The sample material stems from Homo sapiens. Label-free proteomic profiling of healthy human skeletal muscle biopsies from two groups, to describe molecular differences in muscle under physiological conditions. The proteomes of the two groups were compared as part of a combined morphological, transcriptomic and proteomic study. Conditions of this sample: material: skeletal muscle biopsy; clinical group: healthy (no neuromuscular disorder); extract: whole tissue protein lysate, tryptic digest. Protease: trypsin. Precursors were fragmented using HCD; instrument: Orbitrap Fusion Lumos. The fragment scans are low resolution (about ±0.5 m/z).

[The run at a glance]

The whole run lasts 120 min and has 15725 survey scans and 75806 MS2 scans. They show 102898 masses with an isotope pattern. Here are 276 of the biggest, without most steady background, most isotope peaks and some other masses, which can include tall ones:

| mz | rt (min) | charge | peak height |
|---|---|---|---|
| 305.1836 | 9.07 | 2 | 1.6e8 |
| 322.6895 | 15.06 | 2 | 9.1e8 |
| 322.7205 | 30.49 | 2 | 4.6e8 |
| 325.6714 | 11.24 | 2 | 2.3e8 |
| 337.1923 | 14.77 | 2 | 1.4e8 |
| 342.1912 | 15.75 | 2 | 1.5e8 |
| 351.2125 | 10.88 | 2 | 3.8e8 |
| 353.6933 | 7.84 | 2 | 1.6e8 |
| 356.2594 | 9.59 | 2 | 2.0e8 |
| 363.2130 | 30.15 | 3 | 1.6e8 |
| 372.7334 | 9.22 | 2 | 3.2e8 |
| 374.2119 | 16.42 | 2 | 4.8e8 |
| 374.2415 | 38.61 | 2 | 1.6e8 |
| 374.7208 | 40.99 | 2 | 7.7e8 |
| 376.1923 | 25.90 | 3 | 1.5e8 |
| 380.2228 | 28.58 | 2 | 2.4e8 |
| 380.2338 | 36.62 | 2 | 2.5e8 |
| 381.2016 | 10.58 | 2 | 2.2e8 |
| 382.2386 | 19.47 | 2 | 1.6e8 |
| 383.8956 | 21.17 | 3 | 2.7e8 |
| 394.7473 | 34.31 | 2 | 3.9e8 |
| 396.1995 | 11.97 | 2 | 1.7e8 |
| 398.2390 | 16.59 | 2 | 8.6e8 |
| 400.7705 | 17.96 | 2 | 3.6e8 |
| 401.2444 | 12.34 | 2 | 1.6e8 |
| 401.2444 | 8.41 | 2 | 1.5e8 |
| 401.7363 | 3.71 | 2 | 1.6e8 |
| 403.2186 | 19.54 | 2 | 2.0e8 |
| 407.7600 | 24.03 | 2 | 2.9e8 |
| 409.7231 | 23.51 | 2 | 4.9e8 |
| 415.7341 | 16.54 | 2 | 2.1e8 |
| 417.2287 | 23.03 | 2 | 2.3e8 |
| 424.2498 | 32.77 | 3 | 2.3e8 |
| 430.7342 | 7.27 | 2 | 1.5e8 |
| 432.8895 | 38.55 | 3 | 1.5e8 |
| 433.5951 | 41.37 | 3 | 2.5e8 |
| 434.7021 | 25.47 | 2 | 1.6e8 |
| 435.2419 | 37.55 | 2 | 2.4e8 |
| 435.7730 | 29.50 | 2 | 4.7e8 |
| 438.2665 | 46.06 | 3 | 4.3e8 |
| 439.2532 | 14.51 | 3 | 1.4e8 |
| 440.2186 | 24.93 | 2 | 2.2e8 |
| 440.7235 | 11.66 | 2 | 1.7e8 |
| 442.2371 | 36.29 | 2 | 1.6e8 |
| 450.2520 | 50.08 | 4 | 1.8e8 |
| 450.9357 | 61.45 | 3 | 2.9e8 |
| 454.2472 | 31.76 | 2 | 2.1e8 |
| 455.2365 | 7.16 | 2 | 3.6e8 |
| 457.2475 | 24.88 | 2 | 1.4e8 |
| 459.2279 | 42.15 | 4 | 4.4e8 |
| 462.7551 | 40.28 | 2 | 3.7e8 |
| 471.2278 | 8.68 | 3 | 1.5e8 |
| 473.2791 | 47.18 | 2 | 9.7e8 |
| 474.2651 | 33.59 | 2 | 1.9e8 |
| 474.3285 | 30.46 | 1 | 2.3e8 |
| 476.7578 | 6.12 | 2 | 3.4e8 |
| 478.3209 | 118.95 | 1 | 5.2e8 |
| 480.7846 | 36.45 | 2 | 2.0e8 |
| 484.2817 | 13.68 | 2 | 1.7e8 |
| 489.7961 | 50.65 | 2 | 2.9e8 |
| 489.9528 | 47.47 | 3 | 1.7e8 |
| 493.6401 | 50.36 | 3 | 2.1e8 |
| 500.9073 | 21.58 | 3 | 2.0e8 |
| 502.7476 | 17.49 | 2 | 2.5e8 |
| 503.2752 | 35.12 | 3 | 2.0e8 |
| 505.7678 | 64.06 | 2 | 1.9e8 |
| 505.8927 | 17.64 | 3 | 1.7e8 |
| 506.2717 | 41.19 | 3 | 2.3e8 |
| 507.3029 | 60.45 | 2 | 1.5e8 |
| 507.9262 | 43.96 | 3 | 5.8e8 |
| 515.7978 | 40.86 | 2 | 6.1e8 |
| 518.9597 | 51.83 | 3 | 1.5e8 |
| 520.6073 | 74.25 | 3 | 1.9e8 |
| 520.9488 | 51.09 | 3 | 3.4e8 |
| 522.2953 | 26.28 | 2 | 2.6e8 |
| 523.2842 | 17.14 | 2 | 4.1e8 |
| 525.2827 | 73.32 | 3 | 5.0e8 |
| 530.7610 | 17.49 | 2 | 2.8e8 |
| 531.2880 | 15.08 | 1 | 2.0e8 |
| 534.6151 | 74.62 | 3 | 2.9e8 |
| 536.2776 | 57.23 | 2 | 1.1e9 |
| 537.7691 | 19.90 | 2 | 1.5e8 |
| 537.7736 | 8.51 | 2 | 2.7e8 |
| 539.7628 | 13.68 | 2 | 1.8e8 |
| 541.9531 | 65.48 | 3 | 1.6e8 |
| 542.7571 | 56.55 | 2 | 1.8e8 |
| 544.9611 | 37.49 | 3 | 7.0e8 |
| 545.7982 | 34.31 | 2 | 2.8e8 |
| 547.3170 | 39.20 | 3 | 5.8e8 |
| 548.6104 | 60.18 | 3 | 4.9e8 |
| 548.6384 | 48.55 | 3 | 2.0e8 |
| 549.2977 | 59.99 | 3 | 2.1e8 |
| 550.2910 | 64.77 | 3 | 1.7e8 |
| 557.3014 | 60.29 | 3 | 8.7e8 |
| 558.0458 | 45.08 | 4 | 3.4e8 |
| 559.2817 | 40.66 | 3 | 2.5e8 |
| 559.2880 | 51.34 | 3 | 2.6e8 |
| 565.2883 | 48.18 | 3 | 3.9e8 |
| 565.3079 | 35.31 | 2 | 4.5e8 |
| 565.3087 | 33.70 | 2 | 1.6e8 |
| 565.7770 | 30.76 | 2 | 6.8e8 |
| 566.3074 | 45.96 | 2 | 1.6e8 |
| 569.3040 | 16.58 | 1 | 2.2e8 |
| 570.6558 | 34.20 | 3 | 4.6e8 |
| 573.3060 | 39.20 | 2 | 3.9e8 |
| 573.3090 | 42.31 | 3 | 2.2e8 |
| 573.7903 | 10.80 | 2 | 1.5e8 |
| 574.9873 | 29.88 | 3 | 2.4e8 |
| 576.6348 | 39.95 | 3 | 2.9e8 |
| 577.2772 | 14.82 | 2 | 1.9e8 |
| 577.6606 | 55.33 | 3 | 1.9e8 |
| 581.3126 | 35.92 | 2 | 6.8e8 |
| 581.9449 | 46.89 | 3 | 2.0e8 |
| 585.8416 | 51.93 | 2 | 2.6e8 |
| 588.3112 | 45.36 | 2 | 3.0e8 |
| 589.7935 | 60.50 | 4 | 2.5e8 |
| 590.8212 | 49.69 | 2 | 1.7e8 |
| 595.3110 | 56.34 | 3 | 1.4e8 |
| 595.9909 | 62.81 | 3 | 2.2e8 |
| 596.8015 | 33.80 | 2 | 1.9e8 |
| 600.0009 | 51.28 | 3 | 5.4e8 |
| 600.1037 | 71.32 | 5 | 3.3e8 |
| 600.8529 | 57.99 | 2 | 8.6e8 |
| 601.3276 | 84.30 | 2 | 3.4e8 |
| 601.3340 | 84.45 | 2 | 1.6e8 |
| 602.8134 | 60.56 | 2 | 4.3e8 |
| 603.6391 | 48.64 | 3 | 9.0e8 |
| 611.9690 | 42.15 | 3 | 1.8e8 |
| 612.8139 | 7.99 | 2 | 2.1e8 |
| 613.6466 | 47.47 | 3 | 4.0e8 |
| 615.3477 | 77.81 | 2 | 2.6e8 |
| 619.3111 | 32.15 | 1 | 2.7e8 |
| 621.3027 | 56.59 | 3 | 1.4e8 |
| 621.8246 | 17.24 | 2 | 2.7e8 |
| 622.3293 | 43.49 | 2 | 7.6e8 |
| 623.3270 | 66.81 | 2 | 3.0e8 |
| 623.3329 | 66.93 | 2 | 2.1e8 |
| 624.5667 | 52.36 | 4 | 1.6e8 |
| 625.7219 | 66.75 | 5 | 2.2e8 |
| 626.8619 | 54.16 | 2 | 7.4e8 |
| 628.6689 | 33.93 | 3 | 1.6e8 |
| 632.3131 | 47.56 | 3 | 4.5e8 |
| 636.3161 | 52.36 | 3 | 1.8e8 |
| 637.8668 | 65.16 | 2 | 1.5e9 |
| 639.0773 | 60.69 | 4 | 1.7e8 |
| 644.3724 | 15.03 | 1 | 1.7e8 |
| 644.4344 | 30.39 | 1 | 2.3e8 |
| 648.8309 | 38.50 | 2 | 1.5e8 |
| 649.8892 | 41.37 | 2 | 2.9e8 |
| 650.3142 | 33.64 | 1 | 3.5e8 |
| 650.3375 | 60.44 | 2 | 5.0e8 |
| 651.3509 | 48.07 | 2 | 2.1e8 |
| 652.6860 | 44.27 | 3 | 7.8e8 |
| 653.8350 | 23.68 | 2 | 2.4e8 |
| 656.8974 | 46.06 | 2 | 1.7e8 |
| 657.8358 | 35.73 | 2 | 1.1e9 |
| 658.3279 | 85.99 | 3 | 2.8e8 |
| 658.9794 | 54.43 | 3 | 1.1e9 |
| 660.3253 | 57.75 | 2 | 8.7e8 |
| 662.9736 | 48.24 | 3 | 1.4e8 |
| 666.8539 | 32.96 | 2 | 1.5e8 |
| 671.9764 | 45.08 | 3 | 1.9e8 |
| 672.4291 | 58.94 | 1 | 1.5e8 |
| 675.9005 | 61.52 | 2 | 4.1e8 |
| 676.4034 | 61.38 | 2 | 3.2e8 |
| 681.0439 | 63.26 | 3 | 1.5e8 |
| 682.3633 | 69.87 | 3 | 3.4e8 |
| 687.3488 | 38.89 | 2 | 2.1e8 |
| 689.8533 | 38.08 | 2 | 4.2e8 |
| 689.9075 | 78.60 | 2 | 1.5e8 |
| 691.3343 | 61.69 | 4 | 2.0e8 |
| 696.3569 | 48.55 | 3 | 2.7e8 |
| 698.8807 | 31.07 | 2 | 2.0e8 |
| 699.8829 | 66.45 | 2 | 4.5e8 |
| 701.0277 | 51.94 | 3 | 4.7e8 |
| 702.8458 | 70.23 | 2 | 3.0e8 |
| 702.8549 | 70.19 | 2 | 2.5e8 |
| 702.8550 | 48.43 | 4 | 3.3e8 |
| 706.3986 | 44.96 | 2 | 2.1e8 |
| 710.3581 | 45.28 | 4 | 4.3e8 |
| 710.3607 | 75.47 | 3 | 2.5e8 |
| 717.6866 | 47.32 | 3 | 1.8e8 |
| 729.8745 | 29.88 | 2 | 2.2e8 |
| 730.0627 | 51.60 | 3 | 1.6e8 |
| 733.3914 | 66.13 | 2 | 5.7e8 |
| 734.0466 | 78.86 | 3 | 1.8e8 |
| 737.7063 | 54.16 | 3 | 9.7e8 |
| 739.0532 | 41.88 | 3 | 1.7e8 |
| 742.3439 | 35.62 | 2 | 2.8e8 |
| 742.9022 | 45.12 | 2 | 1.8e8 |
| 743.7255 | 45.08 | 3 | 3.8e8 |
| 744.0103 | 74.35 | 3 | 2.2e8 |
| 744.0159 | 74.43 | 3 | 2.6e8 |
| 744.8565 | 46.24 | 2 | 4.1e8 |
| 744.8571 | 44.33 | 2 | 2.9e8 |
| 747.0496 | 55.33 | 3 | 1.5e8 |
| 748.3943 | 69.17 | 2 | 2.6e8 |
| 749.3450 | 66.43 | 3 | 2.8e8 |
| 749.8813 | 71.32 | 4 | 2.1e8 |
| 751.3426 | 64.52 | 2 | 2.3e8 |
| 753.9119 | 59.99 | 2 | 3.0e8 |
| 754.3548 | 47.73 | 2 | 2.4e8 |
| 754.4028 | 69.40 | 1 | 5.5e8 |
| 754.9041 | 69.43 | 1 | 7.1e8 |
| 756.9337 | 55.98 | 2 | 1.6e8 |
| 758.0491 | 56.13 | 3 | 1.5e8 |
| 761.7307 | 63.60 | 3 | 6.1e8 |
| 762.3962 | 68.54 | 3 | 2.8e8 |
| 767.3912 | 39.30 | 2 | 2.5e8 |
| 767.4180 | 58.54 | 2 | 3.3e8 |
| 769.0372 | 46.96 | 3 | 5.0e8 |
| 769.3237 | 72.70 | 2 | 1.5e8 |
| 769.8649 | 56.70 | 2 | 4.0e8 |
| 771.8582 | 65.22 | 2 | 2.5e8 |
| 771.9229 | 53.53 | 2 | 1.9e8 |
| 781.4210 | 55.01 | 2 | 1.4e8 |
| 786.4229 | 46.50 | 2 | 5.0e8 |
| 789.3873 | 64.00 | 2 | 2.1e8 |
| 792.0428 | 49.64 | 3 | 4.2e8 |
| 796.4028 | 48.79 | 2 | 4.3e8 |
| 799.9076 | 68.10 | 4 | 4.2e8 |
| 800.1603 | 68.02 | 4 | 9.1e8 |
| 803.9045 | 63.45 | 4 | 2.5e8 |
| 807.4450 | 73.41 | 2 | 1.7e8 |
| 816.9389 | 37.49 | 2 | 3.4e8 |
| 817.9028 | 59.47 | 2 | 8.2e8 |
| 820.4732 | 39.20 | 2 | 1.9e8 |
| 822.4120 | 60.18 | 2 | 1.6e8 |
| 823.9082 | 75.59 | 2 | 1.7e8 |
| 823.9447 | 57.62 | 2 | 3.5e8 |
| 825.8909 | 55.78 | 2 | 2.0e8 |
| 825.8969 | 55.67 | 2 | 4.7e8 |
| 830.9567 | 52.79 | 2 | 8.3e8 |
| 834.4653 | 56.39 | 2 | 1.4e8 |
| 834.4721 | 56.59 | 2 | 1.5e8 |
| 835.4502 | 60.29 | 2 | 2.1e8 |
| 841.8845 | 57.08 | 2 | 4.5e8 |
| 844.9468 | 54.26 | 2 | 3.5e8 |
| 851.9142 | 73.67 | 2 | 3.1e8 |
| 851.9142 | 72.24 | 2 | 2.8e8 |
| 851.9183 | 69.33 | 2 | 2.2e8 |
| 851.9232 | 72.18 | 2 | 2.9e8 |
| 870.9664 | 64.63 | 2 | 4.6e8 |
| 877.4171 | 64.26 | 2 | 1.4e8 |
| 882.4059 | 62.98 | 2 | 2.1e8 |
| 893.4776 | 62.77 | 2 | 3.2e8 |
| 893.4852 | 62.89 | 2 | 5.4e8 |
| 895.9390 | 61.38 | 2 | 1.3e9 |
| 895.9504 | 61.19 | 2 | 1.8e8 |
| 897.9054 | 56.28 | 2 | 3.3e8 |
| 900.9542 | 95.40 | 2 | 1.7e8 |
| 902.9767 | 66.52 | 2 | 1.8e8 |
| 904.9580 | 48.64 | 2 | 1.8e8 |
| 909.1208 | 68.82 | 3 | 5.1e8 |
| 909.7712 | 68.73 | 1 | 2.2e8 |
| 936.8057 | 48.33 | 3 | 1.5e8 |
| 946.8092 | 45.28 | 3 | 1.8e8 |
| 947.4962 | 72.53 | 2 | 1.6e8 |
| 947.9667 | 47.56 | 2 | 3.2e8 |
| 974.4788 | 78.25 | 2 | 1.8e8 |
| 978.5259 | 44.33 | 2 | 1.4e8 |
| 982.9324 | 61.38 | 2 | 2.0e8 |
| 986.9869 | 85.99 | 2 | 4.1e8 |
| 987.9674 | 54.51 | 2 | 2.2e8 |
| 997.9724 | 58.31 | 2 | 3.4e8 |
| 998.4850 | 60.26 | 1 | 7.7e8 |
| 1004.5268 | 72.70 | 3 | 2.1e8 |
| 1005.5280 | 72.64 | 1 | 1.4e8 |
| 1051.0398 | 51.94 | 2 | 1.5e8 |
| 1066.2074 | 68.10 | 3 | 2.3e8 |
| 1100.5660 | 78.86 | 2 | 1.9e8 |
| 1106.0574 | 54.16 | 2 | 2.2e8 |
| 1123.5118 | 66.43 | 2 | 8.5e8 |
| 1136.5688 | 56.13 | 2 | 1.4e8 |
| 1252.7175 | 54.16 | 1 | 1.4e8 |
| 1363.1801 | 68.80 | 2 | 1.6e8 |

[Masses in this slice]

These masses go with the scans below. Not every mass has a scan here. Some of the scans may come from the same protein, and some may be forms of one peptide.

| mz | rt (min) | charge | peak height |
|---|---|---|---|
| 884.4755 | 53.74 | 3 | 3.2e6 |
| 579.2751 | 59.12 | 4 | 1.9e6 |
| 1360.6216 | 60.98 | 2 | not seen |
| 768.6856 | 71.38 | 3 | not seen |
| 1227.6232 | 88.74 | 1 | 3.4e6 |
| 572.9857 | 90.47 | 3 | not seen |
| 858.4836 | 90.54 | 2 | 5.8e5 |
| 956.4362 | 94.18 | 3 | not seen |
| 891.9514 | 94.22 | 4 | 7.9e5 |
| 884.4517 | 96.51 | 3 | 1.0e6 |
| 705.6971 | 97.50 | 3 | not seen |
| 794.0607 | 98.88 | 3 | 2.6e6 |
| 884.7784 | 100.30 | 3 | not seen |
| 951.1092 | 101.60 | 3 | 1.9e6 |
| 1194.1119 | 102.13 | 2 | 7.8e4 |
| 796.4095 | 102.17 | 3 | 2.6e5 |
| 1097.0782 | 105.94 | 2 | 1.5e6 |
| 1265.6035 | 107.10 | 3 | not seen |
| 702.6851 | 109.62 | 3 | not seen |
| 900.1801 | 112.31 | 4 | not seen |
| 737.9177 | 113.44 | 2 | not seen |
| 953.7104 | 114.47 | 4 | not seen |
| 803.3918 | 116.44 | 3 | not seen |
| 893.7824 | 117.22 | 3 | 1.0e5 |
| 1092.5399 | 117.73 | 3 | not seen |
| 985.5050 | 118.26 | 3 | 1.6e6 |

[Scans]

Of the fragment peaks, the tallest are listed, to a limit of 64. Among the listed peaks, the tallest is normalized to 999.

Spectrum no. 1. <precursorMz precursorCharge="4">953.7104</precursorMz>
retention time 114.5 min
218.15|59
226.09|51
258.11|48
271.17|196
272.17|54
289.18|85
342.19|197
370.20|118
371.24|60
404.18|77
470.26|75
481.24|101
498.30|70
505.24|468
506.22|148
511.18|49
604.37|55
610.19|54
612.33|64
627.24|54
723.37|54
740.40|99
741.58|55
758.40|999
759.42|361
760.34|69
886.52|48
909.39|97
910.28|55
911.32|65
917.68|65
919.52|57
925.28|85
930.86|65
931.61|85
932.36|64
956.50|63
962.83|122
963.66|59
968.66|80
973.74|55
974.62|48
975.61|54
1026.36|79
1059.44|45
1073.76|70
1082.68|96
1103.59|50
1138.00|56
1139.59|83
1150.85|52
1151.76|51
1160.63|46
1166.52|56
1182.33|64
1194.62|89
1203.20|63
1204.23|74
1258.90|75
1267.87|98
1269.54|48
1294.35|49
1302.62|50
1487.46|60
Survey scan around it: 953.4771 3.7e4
Likeliest peptide: VGNVQELSELSEQVLETLHDAMHETLC[+47.9847]PGVTDAAK
Chance of being right: 80%
Other candidates: none in contention
Peak assignments:
218.15 y2
271.17 b3
289.18 y3
342.19 a4
370.20 b4
404.18 y4
470.26 a5
481.24 b5-NH3
498.30 b5
505.24 y5
506.22 y5 M+1
604.37 y6
627.24 b6
723.37 b7-NH3
740.40 b7
741.58 b7 M+1
758.40 y8
759.42 y8 M+1
909.39 y9
910.28 y9 M+1
919.52 b17-H2O 2+
956.50 b9
962.83 b26-H2O 3+ or b26-NH3 3+
1139.59 b11-NH3
1203.20 b22-H2O 2+

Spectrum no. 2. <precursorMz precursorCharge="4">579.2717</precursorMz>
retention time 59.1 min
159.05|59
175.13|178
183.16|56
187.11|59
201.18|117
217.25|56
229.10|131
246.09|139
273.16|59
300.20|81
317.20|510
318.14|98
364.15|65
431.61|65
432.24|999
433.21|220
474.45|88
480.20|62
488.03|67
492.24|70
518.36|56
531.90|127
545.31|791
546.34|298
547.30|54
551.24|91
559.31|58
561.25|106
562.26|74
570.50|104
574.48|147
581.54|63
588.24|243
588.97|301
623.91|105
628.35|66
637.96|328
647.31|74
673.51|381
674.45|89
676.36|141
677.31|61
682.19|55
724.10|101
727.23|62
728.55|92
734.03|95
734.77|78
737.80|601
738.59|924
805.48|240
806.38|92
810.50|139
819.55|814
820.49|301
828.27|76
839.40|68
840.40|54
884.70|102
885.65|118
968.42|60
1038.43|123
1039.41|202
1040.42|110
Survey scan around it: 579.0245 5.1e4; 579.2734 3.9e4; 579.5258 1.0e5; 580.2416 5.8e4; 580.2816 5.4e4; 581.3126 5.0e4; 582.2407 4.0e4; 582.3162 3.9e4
Likeliest peptide: LDNC[+57.0215]HSTPLHVAEYMLDAAR selected as M+1
Chance of being right: 80%
Other candidates: none in contention
Peak assignments:
159.05 y3 2+
175.13 y1
201.18 a2
229.10 b2
246.09 y2
273.16 y5 2+
300.20 y3-NH3
317.20 y3
364.15 b6 2+
432.24 y4
433.21 y4 M+1
545.31 y5
546.34 y5 M+1
561.25 y10-NH3 2+ or y10-H2O 2+
574.48 precursor-H2O 4+
588.24 b10 2+
637.96 b11 2+
673.51 b12 2+
676.36 y6
677.31 y6 M+1
727.23 b6
734.03 y19 3+
737.80 b13 2+
810.50 b14-H2O 2+
819.55 b14 2+
828.27 b7
839.40 y7
884.70 b15 2+
968.42 y8
1038.43 b9
1039.41 y9
1040.42 y9 M+1

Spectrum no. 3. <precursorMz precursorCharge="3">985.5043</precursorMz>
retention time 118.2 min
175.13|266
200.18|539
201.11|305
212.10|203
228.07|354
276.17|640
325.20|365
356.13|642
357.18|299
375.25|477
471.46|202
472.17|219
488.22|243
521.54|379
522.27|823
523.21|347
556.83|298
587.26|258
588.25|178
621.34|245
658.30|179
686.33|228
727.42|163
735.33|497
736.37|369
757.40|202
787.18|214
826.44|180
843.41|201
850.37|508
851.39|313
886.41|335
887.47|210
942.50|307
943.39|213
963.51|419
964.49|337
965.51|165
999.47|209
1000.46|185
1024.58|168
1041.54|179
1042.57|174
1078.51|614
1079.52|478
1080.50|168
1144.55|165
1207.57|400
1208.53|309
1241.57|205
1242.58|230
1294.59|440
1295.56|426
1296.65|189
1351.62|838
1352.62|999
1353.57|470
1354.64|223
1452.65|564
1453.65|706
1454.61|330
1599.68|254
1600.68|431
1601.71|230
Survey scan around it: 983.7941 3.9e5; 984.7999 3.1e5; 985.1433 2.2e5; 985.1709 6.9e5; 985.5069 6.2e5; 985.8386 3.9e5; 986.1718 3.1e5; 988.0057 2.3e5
Likeliest peptide: NLQPNLYVVAELFTGSEDLDNVFVTR selected as M+1
Chance of being right: 85%
Other candidates: none in contention
Peak assignments:
175.13 y1
200.18 a2
228.07 b2
276.17 y2
356.13 b3
375.25 y3
522.27 y4
523.21 y4 M+1
556.83 b10 2+
621.34 y5
735.33 y6
826.44 b7-NH3
843.41 b7
850.37 y7
851.39 y7 M+1
942.50 b8
943.39 b8 M+1
963.51 y8
1024.58 b9-NH3
1041.54 b9
1078.51 y9
1079.52 y9 M+1
1207.57 y10
1208.53 y10 M+1
1241.57 b11
1242.58 y22-NH3 2+ or y22-H2O 2+
1294.59 y11
1295.56 y11 M+1
1351.62 y12
1452.65 y13
1599.68 y14

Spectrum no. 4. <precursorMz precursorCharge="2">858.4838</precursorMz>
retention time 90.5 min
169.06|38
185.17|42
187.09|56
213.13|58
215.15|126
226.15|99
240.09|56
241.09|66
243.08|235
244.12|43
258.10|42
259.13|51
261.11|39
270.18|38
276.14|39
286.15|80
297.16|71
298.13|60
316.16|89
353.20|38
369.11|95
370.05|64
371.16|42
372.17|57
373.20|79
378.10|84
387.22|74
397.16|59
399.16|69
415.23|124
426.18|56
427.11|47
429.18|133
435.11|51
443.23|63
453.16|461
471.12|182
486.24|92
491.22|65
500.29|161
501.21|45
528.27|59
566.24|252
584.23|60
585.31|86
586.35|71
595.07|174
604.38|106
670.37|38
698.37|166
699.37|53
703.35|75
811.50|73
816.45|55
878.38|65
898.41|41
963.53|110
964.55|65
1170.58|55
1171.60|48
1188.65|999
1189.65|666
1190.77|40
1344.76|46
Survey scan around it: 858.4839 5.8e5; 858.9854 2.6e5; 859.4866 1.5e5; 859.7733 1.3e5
Likeliest peptide: IEEGVPQFLVLISSGK
Chance of being right: 99%
Other candidates: none in contention
Peak assignments:
187.09 y2-NH3
215.15 a2
243.08 b2
372.17 b3
378.10 y4
429.18 b4
491.22 y5
500.29 a5
528.27 b5
595.07 y11 2+
604.38 y6
703.35 y7
816.45 y8
963.53 y9
964.55 y9 M+1
1170.58 y11-H2O
1188.65 y11
1189.65 y11 M+1
1344.76 y13

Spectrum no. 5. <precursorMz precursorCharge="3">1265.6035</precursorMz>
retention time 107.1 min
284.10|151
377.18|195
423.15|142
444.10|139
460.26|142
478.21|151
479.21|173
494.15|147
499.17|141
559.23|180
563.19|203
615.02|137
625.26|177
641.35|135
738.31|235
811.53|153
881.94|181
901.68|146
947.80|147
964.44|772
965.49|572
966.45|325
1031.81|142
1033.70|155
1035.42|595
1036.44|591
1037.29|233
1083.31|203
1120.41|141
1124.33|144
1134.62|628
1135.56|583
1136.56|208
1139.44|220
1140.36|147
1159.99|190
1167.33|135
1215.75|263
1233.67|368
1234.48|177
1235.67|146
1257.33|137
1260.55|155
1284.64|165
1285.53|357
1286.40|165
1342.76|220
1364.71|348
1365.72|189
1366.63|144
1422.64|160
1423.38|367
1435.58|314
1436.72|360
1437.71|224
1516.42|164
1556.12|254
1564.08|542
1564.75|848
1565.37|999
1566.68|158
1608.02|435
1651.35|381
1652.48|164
Likeliest peptide: DSYGASSPWC[+57.0215]DYQLRPN[+0.9840]FTIAMVVAPELFTTEK
Chance of being right: 55%
Other candidates: DSYGASSPWC[+57.0215]DYQ[+0.9840]LRPNFTIAMVVAPELFTTEK (prob. 25%)
Peak assignments (best match):
377.18 y3
423.15 b4
460.26 y4-H2O
478.21 y4
494.15 b5
563.19 b6-H2O
625.26 y5
738.31 y6
964.44 y8
965.49 y8 M+1
1035.42 y9
1083.31 y19 2+ or a10
1124.33 b19 2+
1134.62 y10
1139.44 y20 2+
1233.67 y11
1234.48 y11 M+1
1285.53 y22 2+
1342.76 y23 2+
1364.71 y12
1365.72 y12 M+1
1422.64 y24 2+
1435.58 y13
1564.75 y26 2+
1608.02 y27 2+
1651.35 y28 2+

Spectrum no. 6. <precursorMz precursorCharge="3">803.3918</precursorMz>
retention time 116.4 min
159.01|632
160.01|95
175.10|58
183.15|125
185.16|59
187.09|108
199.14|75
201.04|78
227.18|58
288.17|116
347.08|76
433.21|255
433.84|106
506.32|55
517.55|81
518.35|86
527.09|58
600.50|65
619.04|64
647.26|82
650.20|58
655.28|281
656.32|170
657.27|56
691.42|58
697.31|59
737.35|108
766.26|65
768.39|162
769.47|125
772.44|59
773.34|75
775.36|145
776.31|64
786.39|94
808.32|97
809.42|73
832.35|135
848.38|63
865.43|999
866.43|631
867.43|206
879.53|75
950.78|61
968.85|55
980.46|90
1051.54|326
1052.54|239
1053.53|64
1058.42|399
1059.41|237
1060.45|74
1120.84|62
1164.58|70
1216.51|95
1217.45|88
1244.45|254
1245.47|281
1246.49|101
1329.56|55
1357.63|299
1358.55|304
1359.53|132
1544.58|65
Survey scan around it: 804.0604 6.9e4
Likeliest peptide: [+27.9949]-GFNYHQGPEWLWPIGYFLR
Chance of being right: 65%
Other candidates: none in contention
Peak assignments:
159.01 immonium W
175.10 y1
288.17 y2
347.08 b3
433.21 y7 2+
647.26 b5
655.28 y5
768.39 y6
772.44 b12 2+
775.36 b6 or y18 3+
808.32 y13-H2O 2+
832.35 b7
848.38 y7-NH3
865.43 y7
866.43 y7 M+1
1051.54 y8
1052.54 y8 M+1
1058.42 b9
1059.41 b9 M+1
1164.58 y9
1216.51 a10
1244.45 b10
1357.63 b11
1358.55 b11 M+1

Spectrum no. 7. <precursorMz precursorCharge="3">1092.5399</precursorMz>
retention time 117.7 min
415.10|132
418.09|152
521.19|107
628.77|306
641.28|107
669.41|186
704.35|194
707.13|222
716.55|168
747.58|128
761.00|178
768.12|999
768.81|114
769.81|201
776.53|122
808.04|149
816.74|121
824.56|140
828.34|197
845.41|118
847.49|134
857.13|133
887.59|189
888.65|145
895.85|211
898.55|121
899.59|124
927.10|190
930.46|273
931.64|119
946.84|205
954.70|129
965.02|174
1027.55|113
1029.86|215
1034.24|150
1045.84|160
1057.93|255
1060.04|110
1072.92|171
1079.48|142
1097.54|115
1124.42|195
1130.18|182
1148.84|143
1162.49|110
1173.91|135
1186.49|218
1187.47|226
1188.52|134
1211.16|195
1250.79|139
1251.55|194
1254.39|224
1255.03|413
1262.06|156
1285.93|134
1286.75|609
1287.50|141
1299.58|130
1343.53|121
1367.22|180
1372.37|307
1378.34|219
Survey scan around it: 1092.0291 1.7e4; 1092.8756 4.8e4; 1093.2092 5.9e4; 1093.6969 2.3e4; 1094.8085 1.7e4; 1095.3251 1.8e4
Likeliest peptide: AAFDDAIAELDTLSEESYKDSTLIM[+15.9949]QLLR selected as M+1
Chance of being right: 45%
Other candidates: AAFDDAIAELDTLSEESYKDSTLIM[+15.9949]Q[+0.9840]LLR (prob. 5%)
Peak assignments (best match):
704.35 b7
857.13 y14 2+
965.02 y16 2+
1250.79 y21 2+
1378.34 y24 2+

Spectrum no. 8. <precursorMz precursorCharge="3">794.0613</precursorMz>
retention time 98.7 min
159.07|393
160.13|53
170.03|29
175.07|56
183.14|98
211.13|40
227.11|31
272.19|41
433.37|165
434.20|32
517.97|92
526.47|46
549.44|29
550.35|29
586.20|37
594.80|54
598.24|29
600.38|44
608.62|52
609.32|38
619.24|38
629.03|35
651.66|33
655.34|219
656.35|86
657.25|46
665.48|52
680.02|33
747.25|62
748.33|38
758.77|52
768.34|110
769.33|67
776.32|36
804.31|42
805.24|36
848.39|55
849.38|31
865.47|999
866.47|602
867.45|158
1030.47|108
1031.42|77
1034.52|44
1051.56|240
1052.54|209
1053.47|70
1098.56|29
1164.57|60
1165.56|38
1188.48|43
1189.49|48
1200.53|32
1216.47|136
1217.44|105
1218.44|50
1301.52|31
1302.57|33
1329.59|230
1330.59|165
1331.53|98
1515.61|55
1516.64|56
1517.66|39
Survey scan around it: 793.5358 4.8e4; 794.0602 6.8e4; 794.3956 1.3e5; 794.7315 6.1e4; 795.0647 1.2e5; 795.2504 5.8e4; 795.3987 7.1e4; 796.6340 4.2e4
Likeliest peptide: GFNYHQGPEWLWPIGYFLR
Chance of being right: 99%
Other candidates: none in contention
Peak assignments:
159.07 immonium W
175.07 y1
433.37 y7 2+
598.24 y4
619.24 b5
655.34 y5
656.35 y5 M+1
665.48 b11 2+
747.25 b6
748.33 b6 M+1
768.34 y6
769.33 y6 M+1
776.32 a7
804.31 b7
848.39 y7-NH3
849.38 y7-NH3 M+1
865.47 y7
866.47 y7 M+1
1030.47 b9
1034.52 y8-NH3
1051.56 y8
1164.57 y9
1165.56 y9 M+1
1216.47 b10
1217.44 b10 M+1
1329.59 b11
1330.59 b11 M+1
1515.61 b12
1516.64 b12 M+1

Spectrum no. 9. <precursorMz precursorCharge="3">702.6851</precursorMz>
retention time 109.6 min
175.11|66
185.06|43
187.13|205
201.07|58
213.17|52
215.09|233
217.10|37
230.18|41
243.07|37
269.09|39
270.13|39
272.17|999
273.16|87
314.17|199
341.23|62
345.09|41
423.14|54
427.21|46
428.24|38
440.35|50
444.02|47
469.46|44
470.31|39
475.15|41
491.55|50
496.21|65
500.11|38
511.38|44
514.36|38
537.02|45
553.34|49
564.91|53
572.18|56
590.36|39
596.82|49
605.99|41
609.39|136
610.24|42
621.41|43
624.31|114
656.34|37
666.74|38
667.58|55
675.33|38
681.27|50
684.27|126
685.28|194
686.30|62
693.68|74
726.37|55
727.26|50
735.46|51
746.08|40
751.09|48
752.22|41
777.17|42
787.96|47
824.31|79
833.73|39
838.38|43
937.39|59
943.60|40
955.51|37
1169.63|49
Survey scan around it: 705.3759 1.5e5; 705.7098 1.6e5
Likeliest peptide: DVVLSIVNDLTIAESNC[+47.9847]PR
Chance of being right: 90%
Other candidates: none in contention
Peak assignments:
175.11 y1
187.13 a2
215.09 b2
272.17 y2
314.17 b3
423.14 y3
427.21 b4
514.36 b5
609.39 b6-H2O
610.24 b6-H2O M+1
624.31 y5
726.37 b7
824.31 y7
937.39 y8
955.51 b9
1169.63 b11

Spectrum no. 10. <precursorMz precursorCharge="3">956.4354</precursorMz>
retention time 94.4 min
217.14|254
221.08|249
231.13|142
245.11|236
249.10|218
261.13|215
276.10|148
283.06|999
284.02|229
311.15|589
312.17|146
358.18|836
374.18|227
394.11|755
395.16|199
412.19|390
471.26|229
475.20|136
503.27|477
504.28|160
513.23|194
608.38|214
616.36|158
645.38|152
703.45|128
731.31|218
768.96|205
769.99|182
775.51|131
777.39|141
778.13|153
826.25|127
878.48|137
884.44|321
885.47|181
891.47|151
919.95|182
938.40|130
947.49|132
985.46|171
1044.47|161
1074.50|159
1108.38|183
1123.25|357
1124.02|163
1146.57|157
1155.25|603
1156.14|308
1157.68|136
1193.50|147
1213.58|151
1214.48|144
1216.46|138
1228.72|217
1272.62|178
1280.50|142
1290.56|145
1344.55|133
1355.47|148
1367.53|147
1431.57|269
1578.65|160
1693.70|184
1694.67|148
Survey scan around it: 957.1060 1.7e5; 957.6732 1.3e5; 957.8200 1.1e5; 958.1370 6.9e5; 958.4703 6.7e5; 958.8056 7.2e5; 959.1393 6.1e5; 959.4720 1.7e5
Likeliest peptide: YFTFPFEEIDFSMEESM[+15.9949]IHLPNK
Chance of being right: 95%
Other candidates: none in contention
Peak assignments:
261.13 y2
283.06 a2
311.15 b2
358.18 y3
394.11 b3-H2O
395.16 b3-H2O M+1
412.19 b3
471.26 y4
608.38 y5
703.45 y6-H2O
938.40 y8-NH3
1155.25 y19 2+
1213.58 y10
1214.48 y10 M+1
1228.72 y20 2+
1344.55 y11
1431.57 y12
1578.65 y13
1693.70 y14
1694.67 y14 M+1

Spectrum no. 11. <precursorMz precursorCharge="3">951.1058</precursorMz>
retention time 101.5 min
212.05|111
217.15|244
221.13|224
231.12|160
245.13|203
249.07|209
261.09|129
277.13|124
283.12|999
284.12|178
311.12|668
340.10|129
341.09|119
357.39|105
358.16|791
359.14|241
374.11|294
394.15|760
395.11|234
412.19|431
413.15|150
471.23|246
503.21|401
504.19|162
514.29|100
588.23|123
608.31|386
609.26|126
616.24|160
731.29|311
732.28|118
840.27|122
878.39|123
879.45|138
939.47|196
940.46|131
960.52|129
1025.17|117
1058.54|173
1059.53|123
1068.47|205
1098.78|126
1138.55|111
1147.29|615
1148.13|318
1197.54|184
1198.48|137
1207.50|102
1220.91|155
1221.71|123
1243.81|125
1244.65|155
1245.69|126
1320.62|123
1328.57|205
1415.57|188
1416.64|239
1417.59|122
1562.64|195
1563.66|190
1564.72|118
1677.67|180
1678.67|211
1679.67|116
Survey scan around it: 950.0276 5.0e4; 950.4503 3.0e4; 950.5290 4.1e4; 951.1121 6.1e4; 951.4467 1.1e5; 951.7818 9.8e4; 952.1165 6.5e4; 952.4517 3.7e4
Relative to scan 10, this peptide measures about 15.99 Da lighter. The peaks in common include scan 10's b2, b3, y2, y3, y4 and y5. Moved by the same mass: scan 10's y10 to 1197.54, y11 to 1328.57, y12 to 1415.57, y13 to 1562.64, y14 to 1677.67.
Likeliest peptide: YFTFPFEEIDFSMEESMIHLPNK
Chance of being right: 99%
Other candidates: none in contention
Peak assignments:
261.09 y2
283.12 a2
311.12 b2
340.10 y3-H2O
358.16 y3
359.14 y3 M+1
394.15 b3-H2O
395.11 b3-H2O M+1
412.19 b3
413.15 b3 M+1
471.23 y4
608.31 y5
609.26 y5 M+1
939.47 y8
940.46 y8 M+1
960.52 y16 2+
1025.17 y17 2+
1068.47 y9
1098.78 y18 2+
1147.29 y19 2+
1197.54 y10
1198.48 y10 M+1
1220.91 y20 2+
1328.57 y11
1415.57 y12
1562.64 y13
1563.66 y13 M+1
1677.67 y14
1678.67 y14 M+1

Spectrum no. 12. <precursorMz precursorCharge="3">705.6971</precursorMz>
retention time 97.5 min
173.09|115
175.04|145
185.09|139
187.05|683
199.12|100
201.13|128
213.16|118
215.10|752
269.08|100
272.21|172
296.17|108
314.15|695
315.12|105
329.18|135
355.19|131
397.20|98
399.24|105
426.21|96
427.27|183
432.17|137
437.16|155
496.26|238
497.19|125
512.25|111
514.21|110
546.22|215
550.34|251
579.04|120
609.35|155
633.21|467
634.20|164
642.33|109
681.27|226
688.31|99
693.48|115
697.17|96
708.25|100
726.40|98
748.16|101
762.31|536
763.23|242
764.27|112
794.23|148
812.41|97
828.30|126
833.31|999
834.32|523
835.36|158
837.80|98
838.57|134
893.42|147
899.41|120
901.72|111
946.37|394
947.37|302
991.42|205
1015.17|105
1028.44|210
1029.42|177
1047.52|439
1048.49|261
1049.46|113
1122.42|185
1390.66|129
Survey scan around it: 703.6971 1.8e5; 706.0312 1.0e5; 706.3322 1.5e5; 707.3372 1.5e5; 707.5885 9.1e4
Relative to scan 9, this peptide measures about 9.04 Da heavier. Recurring here: that scan's b2, b3, b4, b5, b7, y1 and y2. Shifted by that mass: scan 9's y3 to 432.17, y5 to 633.21, y7 to 833.31, y8 to 946.37.
Likeliest peptide: DVVLSIVNDLTIAESNC[+57.0215]PR
Chance of being right: 99%
Other candidates: none in contention
Peak assignments:
175.04 y1
187.05 a2
215.10 b2
272.21 y2
296.17 b3-H2O
314.15 b3
399.24 a4
427.27 b4
432.17 y3
496.26 b5-H2O
514.21 b5
546.22 y4
609.35 b6-H2O
633.21 y5
634.20 y5 M+1
642.33 b12 2+
726.40 b7
762.31 y6
763.23 y6 M+1
833.31 y7
834.32 y7 M+1
901.72 y16 2+
946.37 y8
947.37 y8 M+1
1047.52 y9
1048.49 y9 M+1

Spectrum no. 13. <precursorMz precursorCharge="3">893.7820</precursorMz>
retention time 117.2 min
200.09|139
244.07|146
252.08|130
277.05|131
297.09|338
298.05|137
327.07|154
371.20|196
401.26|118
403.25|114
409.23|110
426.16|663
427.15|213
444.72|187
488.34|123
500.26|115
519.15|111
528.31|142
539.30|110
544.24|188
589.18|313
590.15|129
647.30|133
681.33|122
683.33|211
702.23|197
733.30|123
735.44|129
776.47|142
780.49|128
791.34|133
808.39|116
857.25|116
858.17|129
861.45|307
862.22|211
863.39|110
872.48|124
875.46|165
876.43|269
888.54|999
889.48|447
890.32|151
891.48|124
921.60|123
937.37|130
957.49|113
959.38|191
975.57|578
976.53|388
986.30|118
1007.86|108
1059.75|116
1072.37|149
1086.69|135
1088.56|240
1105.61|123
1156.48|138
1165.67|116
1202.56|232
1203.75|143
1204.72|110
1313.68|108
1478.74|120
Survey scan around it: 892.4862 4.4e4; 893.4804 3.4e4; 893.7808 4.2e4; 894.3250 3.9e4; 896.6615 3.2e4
Likeliest peptide: [+27.9949]-GPNEYIQEIEFENLSPGSVIIFR
Chance of being right: 85%
Other candidates: none in contention
Peak assignments:
297.09 b3
426.16 b4
427.15 b4 M+1
444.72 y8 2+
488.34 y9 2+
589.18 b5
590.15 b5 M+1
647.30 y5
702.23 b6
791.34 y7
861.45 y15 2+
888.54 y8
889.48 y8 M+1
957.49 y9-H2O
959.38 b8
975.57 y9
976.53 y9 M+1
1072.37 b9
1088.56 y10
1202.56 y11
1203.75 y11 M+1
1313.68 y12-H2O
1478.74 y13

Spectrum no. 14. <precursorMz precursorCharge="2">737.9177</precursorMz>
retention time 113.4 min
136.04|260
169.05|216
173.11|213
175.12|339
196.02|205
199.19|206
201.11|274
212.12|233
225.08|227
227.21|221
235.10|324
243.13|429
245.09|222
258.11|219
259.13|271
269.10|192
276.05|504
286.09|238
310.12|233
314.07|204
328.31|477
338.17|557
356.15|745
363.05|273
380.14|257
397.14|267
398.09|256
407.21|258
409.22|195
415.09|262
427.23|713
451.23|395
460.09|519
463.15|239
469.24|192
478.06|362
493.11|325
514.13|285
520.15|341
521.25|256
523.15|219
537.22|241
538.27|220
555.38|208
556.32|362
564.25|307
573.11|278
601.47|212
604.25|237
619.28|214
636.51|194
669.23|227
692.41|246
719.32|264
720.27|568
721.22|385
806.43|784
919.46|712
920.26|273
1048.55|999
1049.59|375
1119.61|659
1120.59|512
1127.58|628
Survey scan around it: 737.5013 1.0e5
Likeliest peptide: [+27.9949]-LTLAELNQILYR
Chance of being right: 90%
Other candidates: none in contention
Peak assignments:
136.04 immonium Y
175.12 y1
225.08 b2-H2O
243.13 b2
328.31 a3
338.17 y2
356.15 b3
409.22 b4-H2O
427.23 b4
451.23 y3
556.32 b5
564.25 y4
669.23 b6
692.41 y5
806.43 y6
919.46 y7
1048.55 y8
1049.59 y8 M+1
1119.61 y9
1120.59 y9 M+1

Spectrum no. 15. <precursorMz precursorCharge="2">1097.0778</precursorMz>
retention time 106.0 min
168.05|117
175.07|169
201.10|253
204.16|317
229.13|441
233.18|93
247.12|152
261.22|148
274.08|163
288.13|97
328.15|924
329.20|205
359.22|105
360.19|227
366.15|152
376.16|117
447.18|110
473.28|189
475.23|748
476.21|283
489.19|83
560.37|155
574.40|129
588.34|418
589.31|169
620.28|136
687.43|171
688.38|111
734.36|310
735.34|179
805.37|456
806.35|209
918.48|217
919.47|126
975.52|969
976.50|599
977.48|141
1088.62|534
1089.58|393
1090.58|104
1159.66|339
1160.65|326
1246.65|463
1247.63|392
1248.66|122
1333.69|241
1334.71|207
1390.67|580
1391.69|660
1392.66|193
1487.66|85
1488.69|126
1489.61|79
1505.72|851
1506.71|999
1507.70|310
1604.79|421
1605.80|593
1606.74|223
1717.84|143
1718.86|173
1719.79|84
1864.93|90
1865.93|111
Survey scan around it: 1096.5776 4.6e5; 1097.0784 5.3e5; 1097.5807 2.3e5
Likeliest peptide: DIVFLVDGSSALGLAN[+0.9840]FNAIR
Chance of being right: 55%
Other candidates: DIVFLVDGSSALGLANFNAIR selected as M+1 (prob. 10%)
Peak assignments (best match):
175.07 y1
201.10 a2
229.13 b2
288.13 y2
328.15 b3
359.22 y3
447.18 a4
473.28 y4
475.23 b4
476.21 b4 M+1
560.37 a5
588.34 b5
589.31 b5 M+1
620.28 y5
687.43 b6
735.34 y6
806.35 y7
918.48 a9
919.47 y8
976.50 y9
977.48 y9 M+1
1089.58 y10
1090.58 y10 M+1
1160.65 y11
1247.63 y12
1248.66 y12 M+1
1334.71 y13
1391.69 y14
1392.66 y14 M+1
1488.69 y15-H2O
1506.71 y15
1507.70 y15 M+1
1605.80 y16
1606.74 y16 M+1
1718.86 y17
1719.79 y17 M+1
1865.93 y18

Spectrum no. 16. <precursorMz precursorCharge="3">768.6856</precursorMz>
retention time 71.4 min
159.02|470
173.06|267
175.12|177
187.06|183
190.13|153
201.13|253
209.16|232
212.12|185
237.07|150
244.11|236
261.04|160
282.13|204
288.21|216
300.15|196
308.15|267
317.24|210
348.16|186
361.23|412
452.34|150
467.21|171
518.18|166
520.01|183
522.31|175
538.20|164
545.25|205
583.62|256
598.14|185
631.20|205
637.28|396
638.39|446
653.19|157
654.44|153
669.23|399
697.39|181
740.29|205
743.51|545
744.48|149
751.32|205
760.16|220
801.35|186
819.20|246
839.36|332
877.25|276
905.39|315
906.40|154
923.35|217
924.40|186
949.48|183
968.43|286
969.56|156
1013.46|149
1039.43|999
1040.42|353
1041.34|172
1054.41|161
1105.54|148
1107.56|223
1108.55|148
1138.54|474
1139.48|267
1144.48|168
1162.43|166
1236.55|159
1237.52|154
Likeliest peptide: LDNC[+47.9847]HSTPLHVAEYMLDAAR
Chance of being right: 85%
Other candidates: none in contention
Peak assignments:
159.02 y3 2+
175.12 y1
201.13 a2
300.15 y3-NH3
317.24 y3
545.25 y5
583.62 b10 2+
631.20 b5
638.39 y11 2+
669.23 b12 2+
743.51 y13 2+
819.20 b7
839.36 y7
968.43 y8
969.56 y8 M+1
1039.43 y9
1040.42 y9 M+1
1138.54 y10
1139.48 y10 M+1

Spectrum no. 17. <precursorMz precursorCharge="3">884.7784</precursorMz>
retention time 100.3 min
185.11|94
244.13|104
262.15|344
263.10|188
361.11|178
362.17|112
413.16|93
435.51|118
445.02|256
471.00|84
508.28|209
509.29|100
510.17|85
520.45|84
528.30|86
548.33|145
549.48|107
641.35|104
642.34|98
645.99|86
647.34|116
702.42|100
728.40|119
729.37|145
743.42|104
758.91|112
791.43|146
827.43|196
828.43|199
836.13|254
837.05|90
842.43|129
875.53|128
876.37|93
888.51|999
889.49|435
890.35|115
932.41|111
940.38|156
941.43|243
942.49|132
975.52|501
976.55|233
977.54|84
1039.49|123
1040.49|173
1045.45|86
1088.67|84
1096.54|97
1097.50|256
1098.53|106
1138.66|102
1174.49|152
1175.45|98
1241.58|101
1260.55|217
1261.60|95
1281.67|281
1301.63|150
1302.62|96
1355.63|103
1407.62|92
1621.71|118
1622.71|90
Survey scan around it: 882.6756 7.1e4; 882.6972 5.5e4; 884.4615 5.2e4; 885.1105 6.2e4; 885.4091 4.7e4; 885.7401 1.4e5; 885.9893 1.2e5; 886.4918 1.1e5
Likeliest peptide: GPNEYIQ[+0.9840]EIEFENLSPGSVIIFR
Chance of being right: 45%
Other candidates: GPN[+0.9840]EYIQEIEFENLSPGSVIIFR (prob. 35%)
Peak assignments (best match):
548.33 y4
647.34 y5
791.43 y7
888.51 y8
889.49 y8 M+1
932.41 b8
975.52 y9
976.55 y9 M+1
1045.45 b9
1088.67 y10
1174.49 b10
1175.45 b10 M+1

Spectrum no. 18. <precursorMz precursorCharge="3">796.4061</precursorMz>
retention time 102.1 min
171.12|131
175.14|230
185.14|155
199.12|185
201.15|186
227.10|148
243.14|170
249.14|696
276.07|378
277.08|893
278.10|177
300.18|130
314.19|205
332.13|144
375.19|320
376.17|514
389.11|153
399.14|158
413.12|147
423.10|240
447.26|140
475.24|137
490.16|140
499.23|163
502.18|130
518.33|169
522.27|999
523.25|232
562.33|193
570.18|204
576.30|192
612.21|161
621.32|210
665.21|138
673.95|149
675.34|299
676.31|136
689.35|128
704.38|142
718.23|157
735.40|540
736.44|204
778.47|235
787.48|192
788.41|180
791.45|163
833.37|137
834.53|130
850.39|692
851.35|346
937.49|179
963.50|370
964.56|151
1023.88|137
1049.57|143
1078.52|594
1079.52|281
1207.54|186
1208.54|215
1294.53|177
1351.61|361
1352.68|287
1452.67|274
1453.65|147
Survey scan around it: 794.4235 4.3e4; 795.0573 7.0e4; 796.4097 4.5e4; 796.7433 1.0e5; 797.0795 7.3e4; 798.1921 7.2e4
Likeliest peptide: LYVVAELFTGSEDLDNVFVTR
Chance of being right: 99%
Other candidates: none in contention
Peak assignments:
175.14 y1
249.14 a2
276.07 y2
277.08 b2
375.19 y3
376.17 b3
447.26 a4
475.24 b4
518.33 a5
522.27 y4
523.25 y4 M+1
621.32 y5
675.34 b6
735.40 y6
736.44 y6 M+1
791.45 y14-H2O 2+
833.37 y7-NH3
850.39 y7
851.35 y7 M+1
963.50 y8
964.56 y8 M+1
1078.52 y9
1079.52 y9 M+1
1207.54 y10
1294.53 y11
1351.61 y12
1352.68 y12 M+1
1452.67 y13
1453.65 y13 M+1

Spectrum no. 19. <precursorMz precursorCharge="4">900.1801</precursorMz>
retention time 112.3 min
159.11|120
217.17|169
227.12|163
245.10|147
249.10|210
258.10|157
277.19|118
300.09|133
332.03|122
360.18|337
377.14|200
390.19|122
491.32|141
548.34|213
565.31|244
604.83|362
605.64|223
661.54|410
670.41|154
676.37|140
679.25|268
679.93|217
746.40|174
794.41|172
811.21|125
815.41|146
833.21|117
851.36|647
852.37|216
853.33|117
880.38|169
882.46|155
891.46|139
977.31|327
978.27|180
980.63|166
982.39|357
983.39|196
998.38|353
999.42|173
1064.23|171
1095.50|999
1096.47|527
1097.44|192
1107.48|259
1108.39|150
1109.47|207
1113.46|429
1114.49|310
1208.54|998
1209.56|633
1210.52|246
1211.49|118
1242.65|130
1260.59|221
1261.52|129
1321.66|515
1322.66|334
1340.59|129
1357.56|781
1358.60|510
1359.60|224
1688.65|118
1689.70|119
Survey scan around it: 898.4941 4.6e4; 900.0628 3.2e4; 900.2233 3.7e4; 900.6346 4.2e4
Likeliest peptide: VMEDAHLDAILILGEAFASDEPFDFGTQSTTEK
Chance of being right: 99%
Other candidates: none in contention
Peak assignments:
258.10 y2-H2O
332.03 a3
360.18 b3
377.14 y3
565.31 y5
604.83 b11 2+
661.54 b12 2+
676.37 y6-NH3
679.25 y12 2+
746.40 b14 2+
794.41 y7
811.21 b15 2+
851.36 y8
852.37 y8 M+1
880.38 y16 2+
982.39 b9
983.39 b9 M+1
998.38 y9
999.42 y9 M+1
1095.50 b10
1096.47 b10 M+1
1113.46 y10
1114.49 y10 M+1
1208.54 b11
1209.56 b11 M+1
1260.59 y11
1261.52 y11 M+1
1321.66 b12
1322.66 b12 M+1
1340.59 y12-NH3
1357.56 y12
1358.60 y12 M+1
1688.65 y15
1689.70 y15 M+1

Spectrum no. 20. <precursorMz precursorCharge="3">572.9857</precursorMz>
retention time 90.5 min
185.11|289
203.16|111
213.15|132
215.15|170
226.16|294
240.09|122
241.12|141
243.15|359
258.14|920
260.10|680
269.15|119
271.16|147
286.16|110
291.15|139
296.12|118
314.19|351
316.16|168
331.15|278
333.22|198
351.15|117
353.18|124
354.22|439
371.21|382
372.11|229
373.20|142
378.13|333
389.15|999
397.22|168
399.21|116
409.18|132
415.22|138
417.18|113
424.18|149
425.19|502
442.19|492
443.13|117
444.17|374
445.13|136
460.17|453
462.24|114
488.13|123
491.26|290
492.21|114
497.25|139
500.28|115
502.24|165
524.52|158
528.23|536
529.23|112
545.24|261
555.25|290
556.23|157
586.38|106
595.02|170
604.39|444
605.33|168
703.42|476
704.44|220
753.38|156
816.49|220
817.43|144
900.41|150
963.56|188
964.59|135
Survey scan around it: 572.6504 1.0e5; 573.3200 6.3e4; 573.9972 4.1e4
Likeliest peptide: IEEGVPQFLVLISSGK selected as M+1
Chance of being right: 45%
Other candidates: IEEGVPQ[+0.9840]FLVLISSGK (prob. 15%)
Peak assignments (best match):
215.15 a2
243.15 b2
291.15 y3
378.13 y4
491.26 y5
492.21 y5 M+1
500.28 a5
528.23 b5
529.23 b5 M+1
595.02 y11 2+
604.39 y6
605.33 y6 M+1
703.42 y7
704.44 y7 M+1
753.38 b7
816.49 y8
817.43 y8 M+1
900.41 b8
963.56 y9
964.59 y9 M+1

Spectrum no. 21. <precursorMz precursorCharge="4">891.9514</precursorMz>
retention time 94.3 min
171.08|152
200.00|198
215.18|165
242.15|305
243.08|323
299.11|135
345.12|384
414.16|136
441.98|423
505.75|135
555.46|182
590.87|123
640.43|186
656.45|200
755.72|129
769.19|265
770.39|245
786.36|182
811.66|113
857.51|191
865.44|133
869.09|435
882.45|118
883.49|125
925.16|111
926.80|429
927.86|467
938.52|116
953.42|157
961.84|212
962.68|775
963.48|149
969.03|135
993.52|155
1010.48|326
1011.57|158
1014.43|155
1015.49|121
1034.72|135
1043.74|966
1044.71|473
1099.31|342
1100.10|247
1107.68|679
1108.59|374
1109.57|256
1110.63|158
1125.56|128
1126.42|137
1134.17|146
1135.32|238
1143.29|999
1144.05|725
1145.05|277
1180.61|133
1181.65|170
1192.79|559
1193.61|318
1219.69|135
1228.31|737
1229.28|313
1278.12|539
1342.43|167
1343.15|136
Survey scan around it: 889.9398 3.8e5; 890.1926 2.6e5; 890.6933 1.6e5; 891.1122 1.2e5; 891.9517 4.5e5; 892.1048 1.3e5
Likeliest peptide: LEIGQDLIQVAVAQYADTVRPEFYFN[+0.9840]THPTK
Chance of being right: 30%
Other candidates: LEIGQDLIQVAVAQ[+0.9840]YADTVRPEFYFNTHPTK (prob. 25%); LEIGQDLIQVAVAQYADTVRPEFYFNTHPTK selected as M+1 (prob. 15%)
Peak assignments (best match):
215.18 a2
243.08 b2
345.12 y3
505.75 b9 2+
640.43 b12 2+
865.44 b8-NH3
882.45 b8
926.80 y15 2+
953.42 y16-H2O 2+
962.68 y16 2+
993.52 b9-NH3
1010.48 b9
1011.57 b9 M+1
1014.43 b19 2+
1043.74 y17 2+
1143.29 y19 2+
1180.61 b11
1192.79 y20 2+
1219.69 y21-H2O 2+
1228.31 y21 2+
1278.12 y22 2+
1342.43 y23 2+

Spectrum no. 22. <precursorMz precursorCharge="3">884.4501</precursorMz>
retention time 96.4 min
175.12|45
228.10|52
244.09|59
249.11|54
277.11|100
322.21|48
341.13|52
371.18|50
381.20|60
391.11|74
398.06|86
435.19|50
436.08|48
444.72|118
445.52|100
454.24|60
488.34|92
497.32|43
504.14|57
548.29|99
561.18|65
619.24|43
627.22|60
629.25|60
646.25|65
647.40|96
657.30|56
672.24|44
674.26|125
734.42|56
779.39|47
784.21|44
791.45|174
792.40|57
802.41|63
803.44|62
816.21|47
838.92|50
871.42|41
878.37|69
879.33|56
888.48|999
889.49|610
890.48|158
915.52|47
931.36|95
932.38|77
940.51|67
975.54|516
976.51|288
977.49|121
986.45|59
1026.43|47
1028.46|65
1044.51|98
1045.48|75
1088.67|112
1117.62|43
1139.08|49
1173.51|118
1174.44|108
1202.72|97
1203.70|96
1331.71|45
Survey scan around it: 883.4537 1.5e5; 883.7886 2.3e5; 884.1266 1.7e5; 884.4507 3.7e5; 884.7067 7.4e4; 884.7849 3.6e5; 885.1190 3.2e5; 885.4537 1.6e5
Relative to scan 13, this peptide measures about 28.00 Da lighter. The peaks in common include that scan's y5, y7, y8, y8 2+, y9, y9 2+, y10 and y11. Moved by the same mass: scan 13's b4 to 398.06, b5 to 561.18, b6 to 674.26, b8 to 931.36, b9 to 1044.51.
Likeliest peptide: GPNEYIQEIEFENLSPGSVIIFR
Chance of being right: 99%
Other candidates: none in contention
Peak assignments:
175.12 y1
322.21 y2
381.20 b4-NH3
398.06 b4
435.19 y3
444.72 y8 2+
488.34 y9 2+
548.29 y4
561.18 b5
646.25 a6
647.40 y5
674.26 b6
734.42 y6
791.45 y7
792.40 y7 M+1
802.41 b7
838.92 b14 2+
888.48 y8
889.49 y8 M+1
931.36 b8
975.54 y9
976.51 y9 M+1
1026.43 b9-H2O
1044.51 b9
1045.48 b9 M+1
1088.67 y10
1173.51 b10
1174.44 b10 M+1
1202.72 y11
1331.71 y12

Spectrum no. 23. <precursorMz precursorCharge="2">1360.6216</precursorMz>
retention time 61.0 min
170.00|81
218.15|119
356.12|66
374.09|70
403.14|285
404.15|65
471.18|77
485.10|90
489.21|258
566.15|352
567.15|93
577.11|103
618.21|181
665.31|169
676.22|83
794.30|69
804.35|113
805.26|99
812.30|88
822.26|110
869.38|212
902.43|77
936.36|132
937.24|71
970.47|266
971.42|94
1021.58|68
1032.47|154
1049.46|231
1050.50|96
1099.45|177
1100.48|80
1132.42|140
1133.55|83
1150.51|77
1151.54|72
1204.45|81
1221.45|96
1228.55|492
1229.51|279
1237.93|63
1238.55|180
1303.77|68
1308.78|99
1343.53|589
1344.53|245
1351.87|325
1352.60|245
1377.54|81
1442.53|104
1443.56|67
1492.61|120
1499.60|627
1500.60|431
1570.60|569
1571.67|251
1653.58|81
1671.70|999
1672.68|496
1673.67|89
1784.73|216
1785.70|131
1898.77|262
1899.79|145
Likeliest peptide: NMKDEGFNITAGVDEETGFVYGGNR
Chance of being right: 99%
Other candidates: none in contention
Peak assignments:
218.15 a2
356.12 b3-H2O
374.09 b3
403.14 y4
404.15 y4 M+1
471.18 b4-H2O
489.21 b4
566.15 y5
567.15 y5 M+1
618.21 b5
665.31 y6
804.35 b7-H2O
812.30 y7
822.26 b7
869.38 y8
936.36 b8
937.24 b8 M+1
970.47 y9
971.42 y9 M+1
1021.58 a9
1032.47 b9-NH3
1049.46 b9
1050.50 b9 M+1
1099.45 y10
1100.48 y10 M+1
1132.42 b10-H2O
1133.55 b10-H2O M+1
1150.51 b10
1204.45 b11-NH3
1221.45 b11
1228.55 y11
1229.51 y11 M+1
1238.55 y23 2+
1303.77 y24 2+
1343.53 y12
1344.53 y12 M+1
1351.87 precursor-H2O 2+
1377.54 b13
1442.53 y13
1443.56 y13 M+1
1492.61 b14
1499.60 y14
1500.60 y14 M+1
1570.60 y15
1571.67 y15 M+1
1671.70 y16
1672.68 y16 M+1
1784.73 y17
1785.70 y17 M+1
1898.77 y18
1899.79 y18 M+1

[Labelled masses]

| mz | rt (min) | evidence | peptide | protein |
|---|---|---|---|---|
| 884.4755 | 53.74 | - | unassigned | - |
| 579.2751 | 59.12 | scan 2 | LDNC[+57.0215]HSTPLHVAEYMLDAAR selected as M+1 (uncertain) | AGL, if the peptide is right |
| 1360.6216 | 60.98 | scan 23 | NMKDEGFNITAGVDEETGFVYGGNR | AGL |
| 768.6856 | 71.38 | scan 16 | LDNC[+47.9847]HSTPLHVAEYMLDAAR | AGL |
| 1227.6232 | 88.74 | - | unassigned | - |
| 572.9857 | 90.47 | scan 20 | IEEGVPQFLVLISSGK selected as M+1 (only a guess) | COL6A3, if the peptide is right |
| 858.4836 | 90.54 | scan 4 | IEEGVPQFLVLISSGK | COL6A3 |
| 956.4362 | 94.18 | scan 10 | YFTFPFEEIDFSMEESM[+15.9949]IHLPNK | AGL |
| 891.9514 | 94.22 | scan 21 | LEIGQDLIQVAVAQYADTVRPEFYFN[+0.9840]THPTK (only a guess) | COL6A3, if the peptide is right |
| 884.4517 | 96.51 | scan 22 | GPNEYIQEIEFENLSPGSVIIFR | AGL |
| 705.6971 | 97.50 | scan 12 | DVVLSIVNDLTIAESNC[+57.0215]PR | COL6A3 |
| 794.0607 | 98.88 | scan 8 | GFNYHQGPEWLWPIGYFLR | AGL |
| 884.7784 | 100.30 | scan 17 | GPNEYIQ[+0.9840]EIEFENLSPGSVIIFR (site uncertain) | AGL |
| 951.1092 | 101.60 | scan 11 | YFTFPFEEIDFSMEESMIHLPNK | AGL |
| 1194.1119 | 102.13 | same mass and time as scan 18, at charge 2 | LYVVAELFTGSEDLDNVFVTR | AGL |
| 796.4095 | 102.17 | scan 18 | LYVVAELFTGSEDLDNVFVTR | AGL |
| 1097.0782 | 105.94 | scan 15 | DIVFLVDGSSALGLAN[+0.9840]FNAIR (uncertain) | COL6A3, if the peptide is right |
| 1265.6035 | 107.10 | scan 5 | DSYGASSPWC[+57.0215]DYQLRPN[+0.9840]FTIAMVVAPELFTTEK (uncertain) | AGL, if the peptide is right |
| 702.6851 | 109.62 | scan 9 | DVVLSIVNDLTIAESNC[+47.9847]PR | COL6A3 |
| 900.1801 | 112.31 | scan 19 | VMEDAHLDAILILGEAFASDEPFDFGTQSTTEK | COQ8A |
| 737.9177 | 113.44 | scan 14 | [+27.9949]-LTLAELNQILYR | AGL |
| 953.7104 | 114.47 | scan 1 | VGNVQELSELSEQVLETLHDAMHETLC[+47.9847]PGVTDAAK (uncertain) | COL6A3, if the peptide is right |
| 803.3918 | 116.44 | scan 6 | [+27.9949]-GFNYHQGPEWLWPIGYFLR (uncertain) | AGL, if the peptide is right |
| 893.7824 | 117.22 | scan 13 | [+27.9949]-GPNEYIQEIEFENLSPGSVIIFR | AGL |
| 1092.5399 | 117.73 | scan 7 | AAFDDAIAELDTLSEESYKDSTLIM[+15.9949]QLLR selected as M+1 (only a guess) | YWHAE, if the peptide is right |
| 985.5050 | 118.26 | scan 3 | NLQPNLYVVAELFTGSEDLDNVFVTR selected as M+1 | AGL |

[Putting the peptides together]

- Scans 3, 8, 10, 11, 13, 14, 16, 17, 18, 22 and 23: 8 peptides of Glycogen debranching enzyme (AGL, P35573). These scans cover residues 429-451, 525-570, 827-849, 899-910, 1229-1253 and 1442-1460 of its 1532 residues. Scans 2, 5 and 6 may belong here too.
- Scans 4, 9 and 12: 2 peptides of Collagen alpha-3(VI) chain (COL6A3, P12111). These scans cover residues 1332-1347 and 2423-2441 of its 3177 residues. Scans 1, 15, 20 and 21 may belong here too.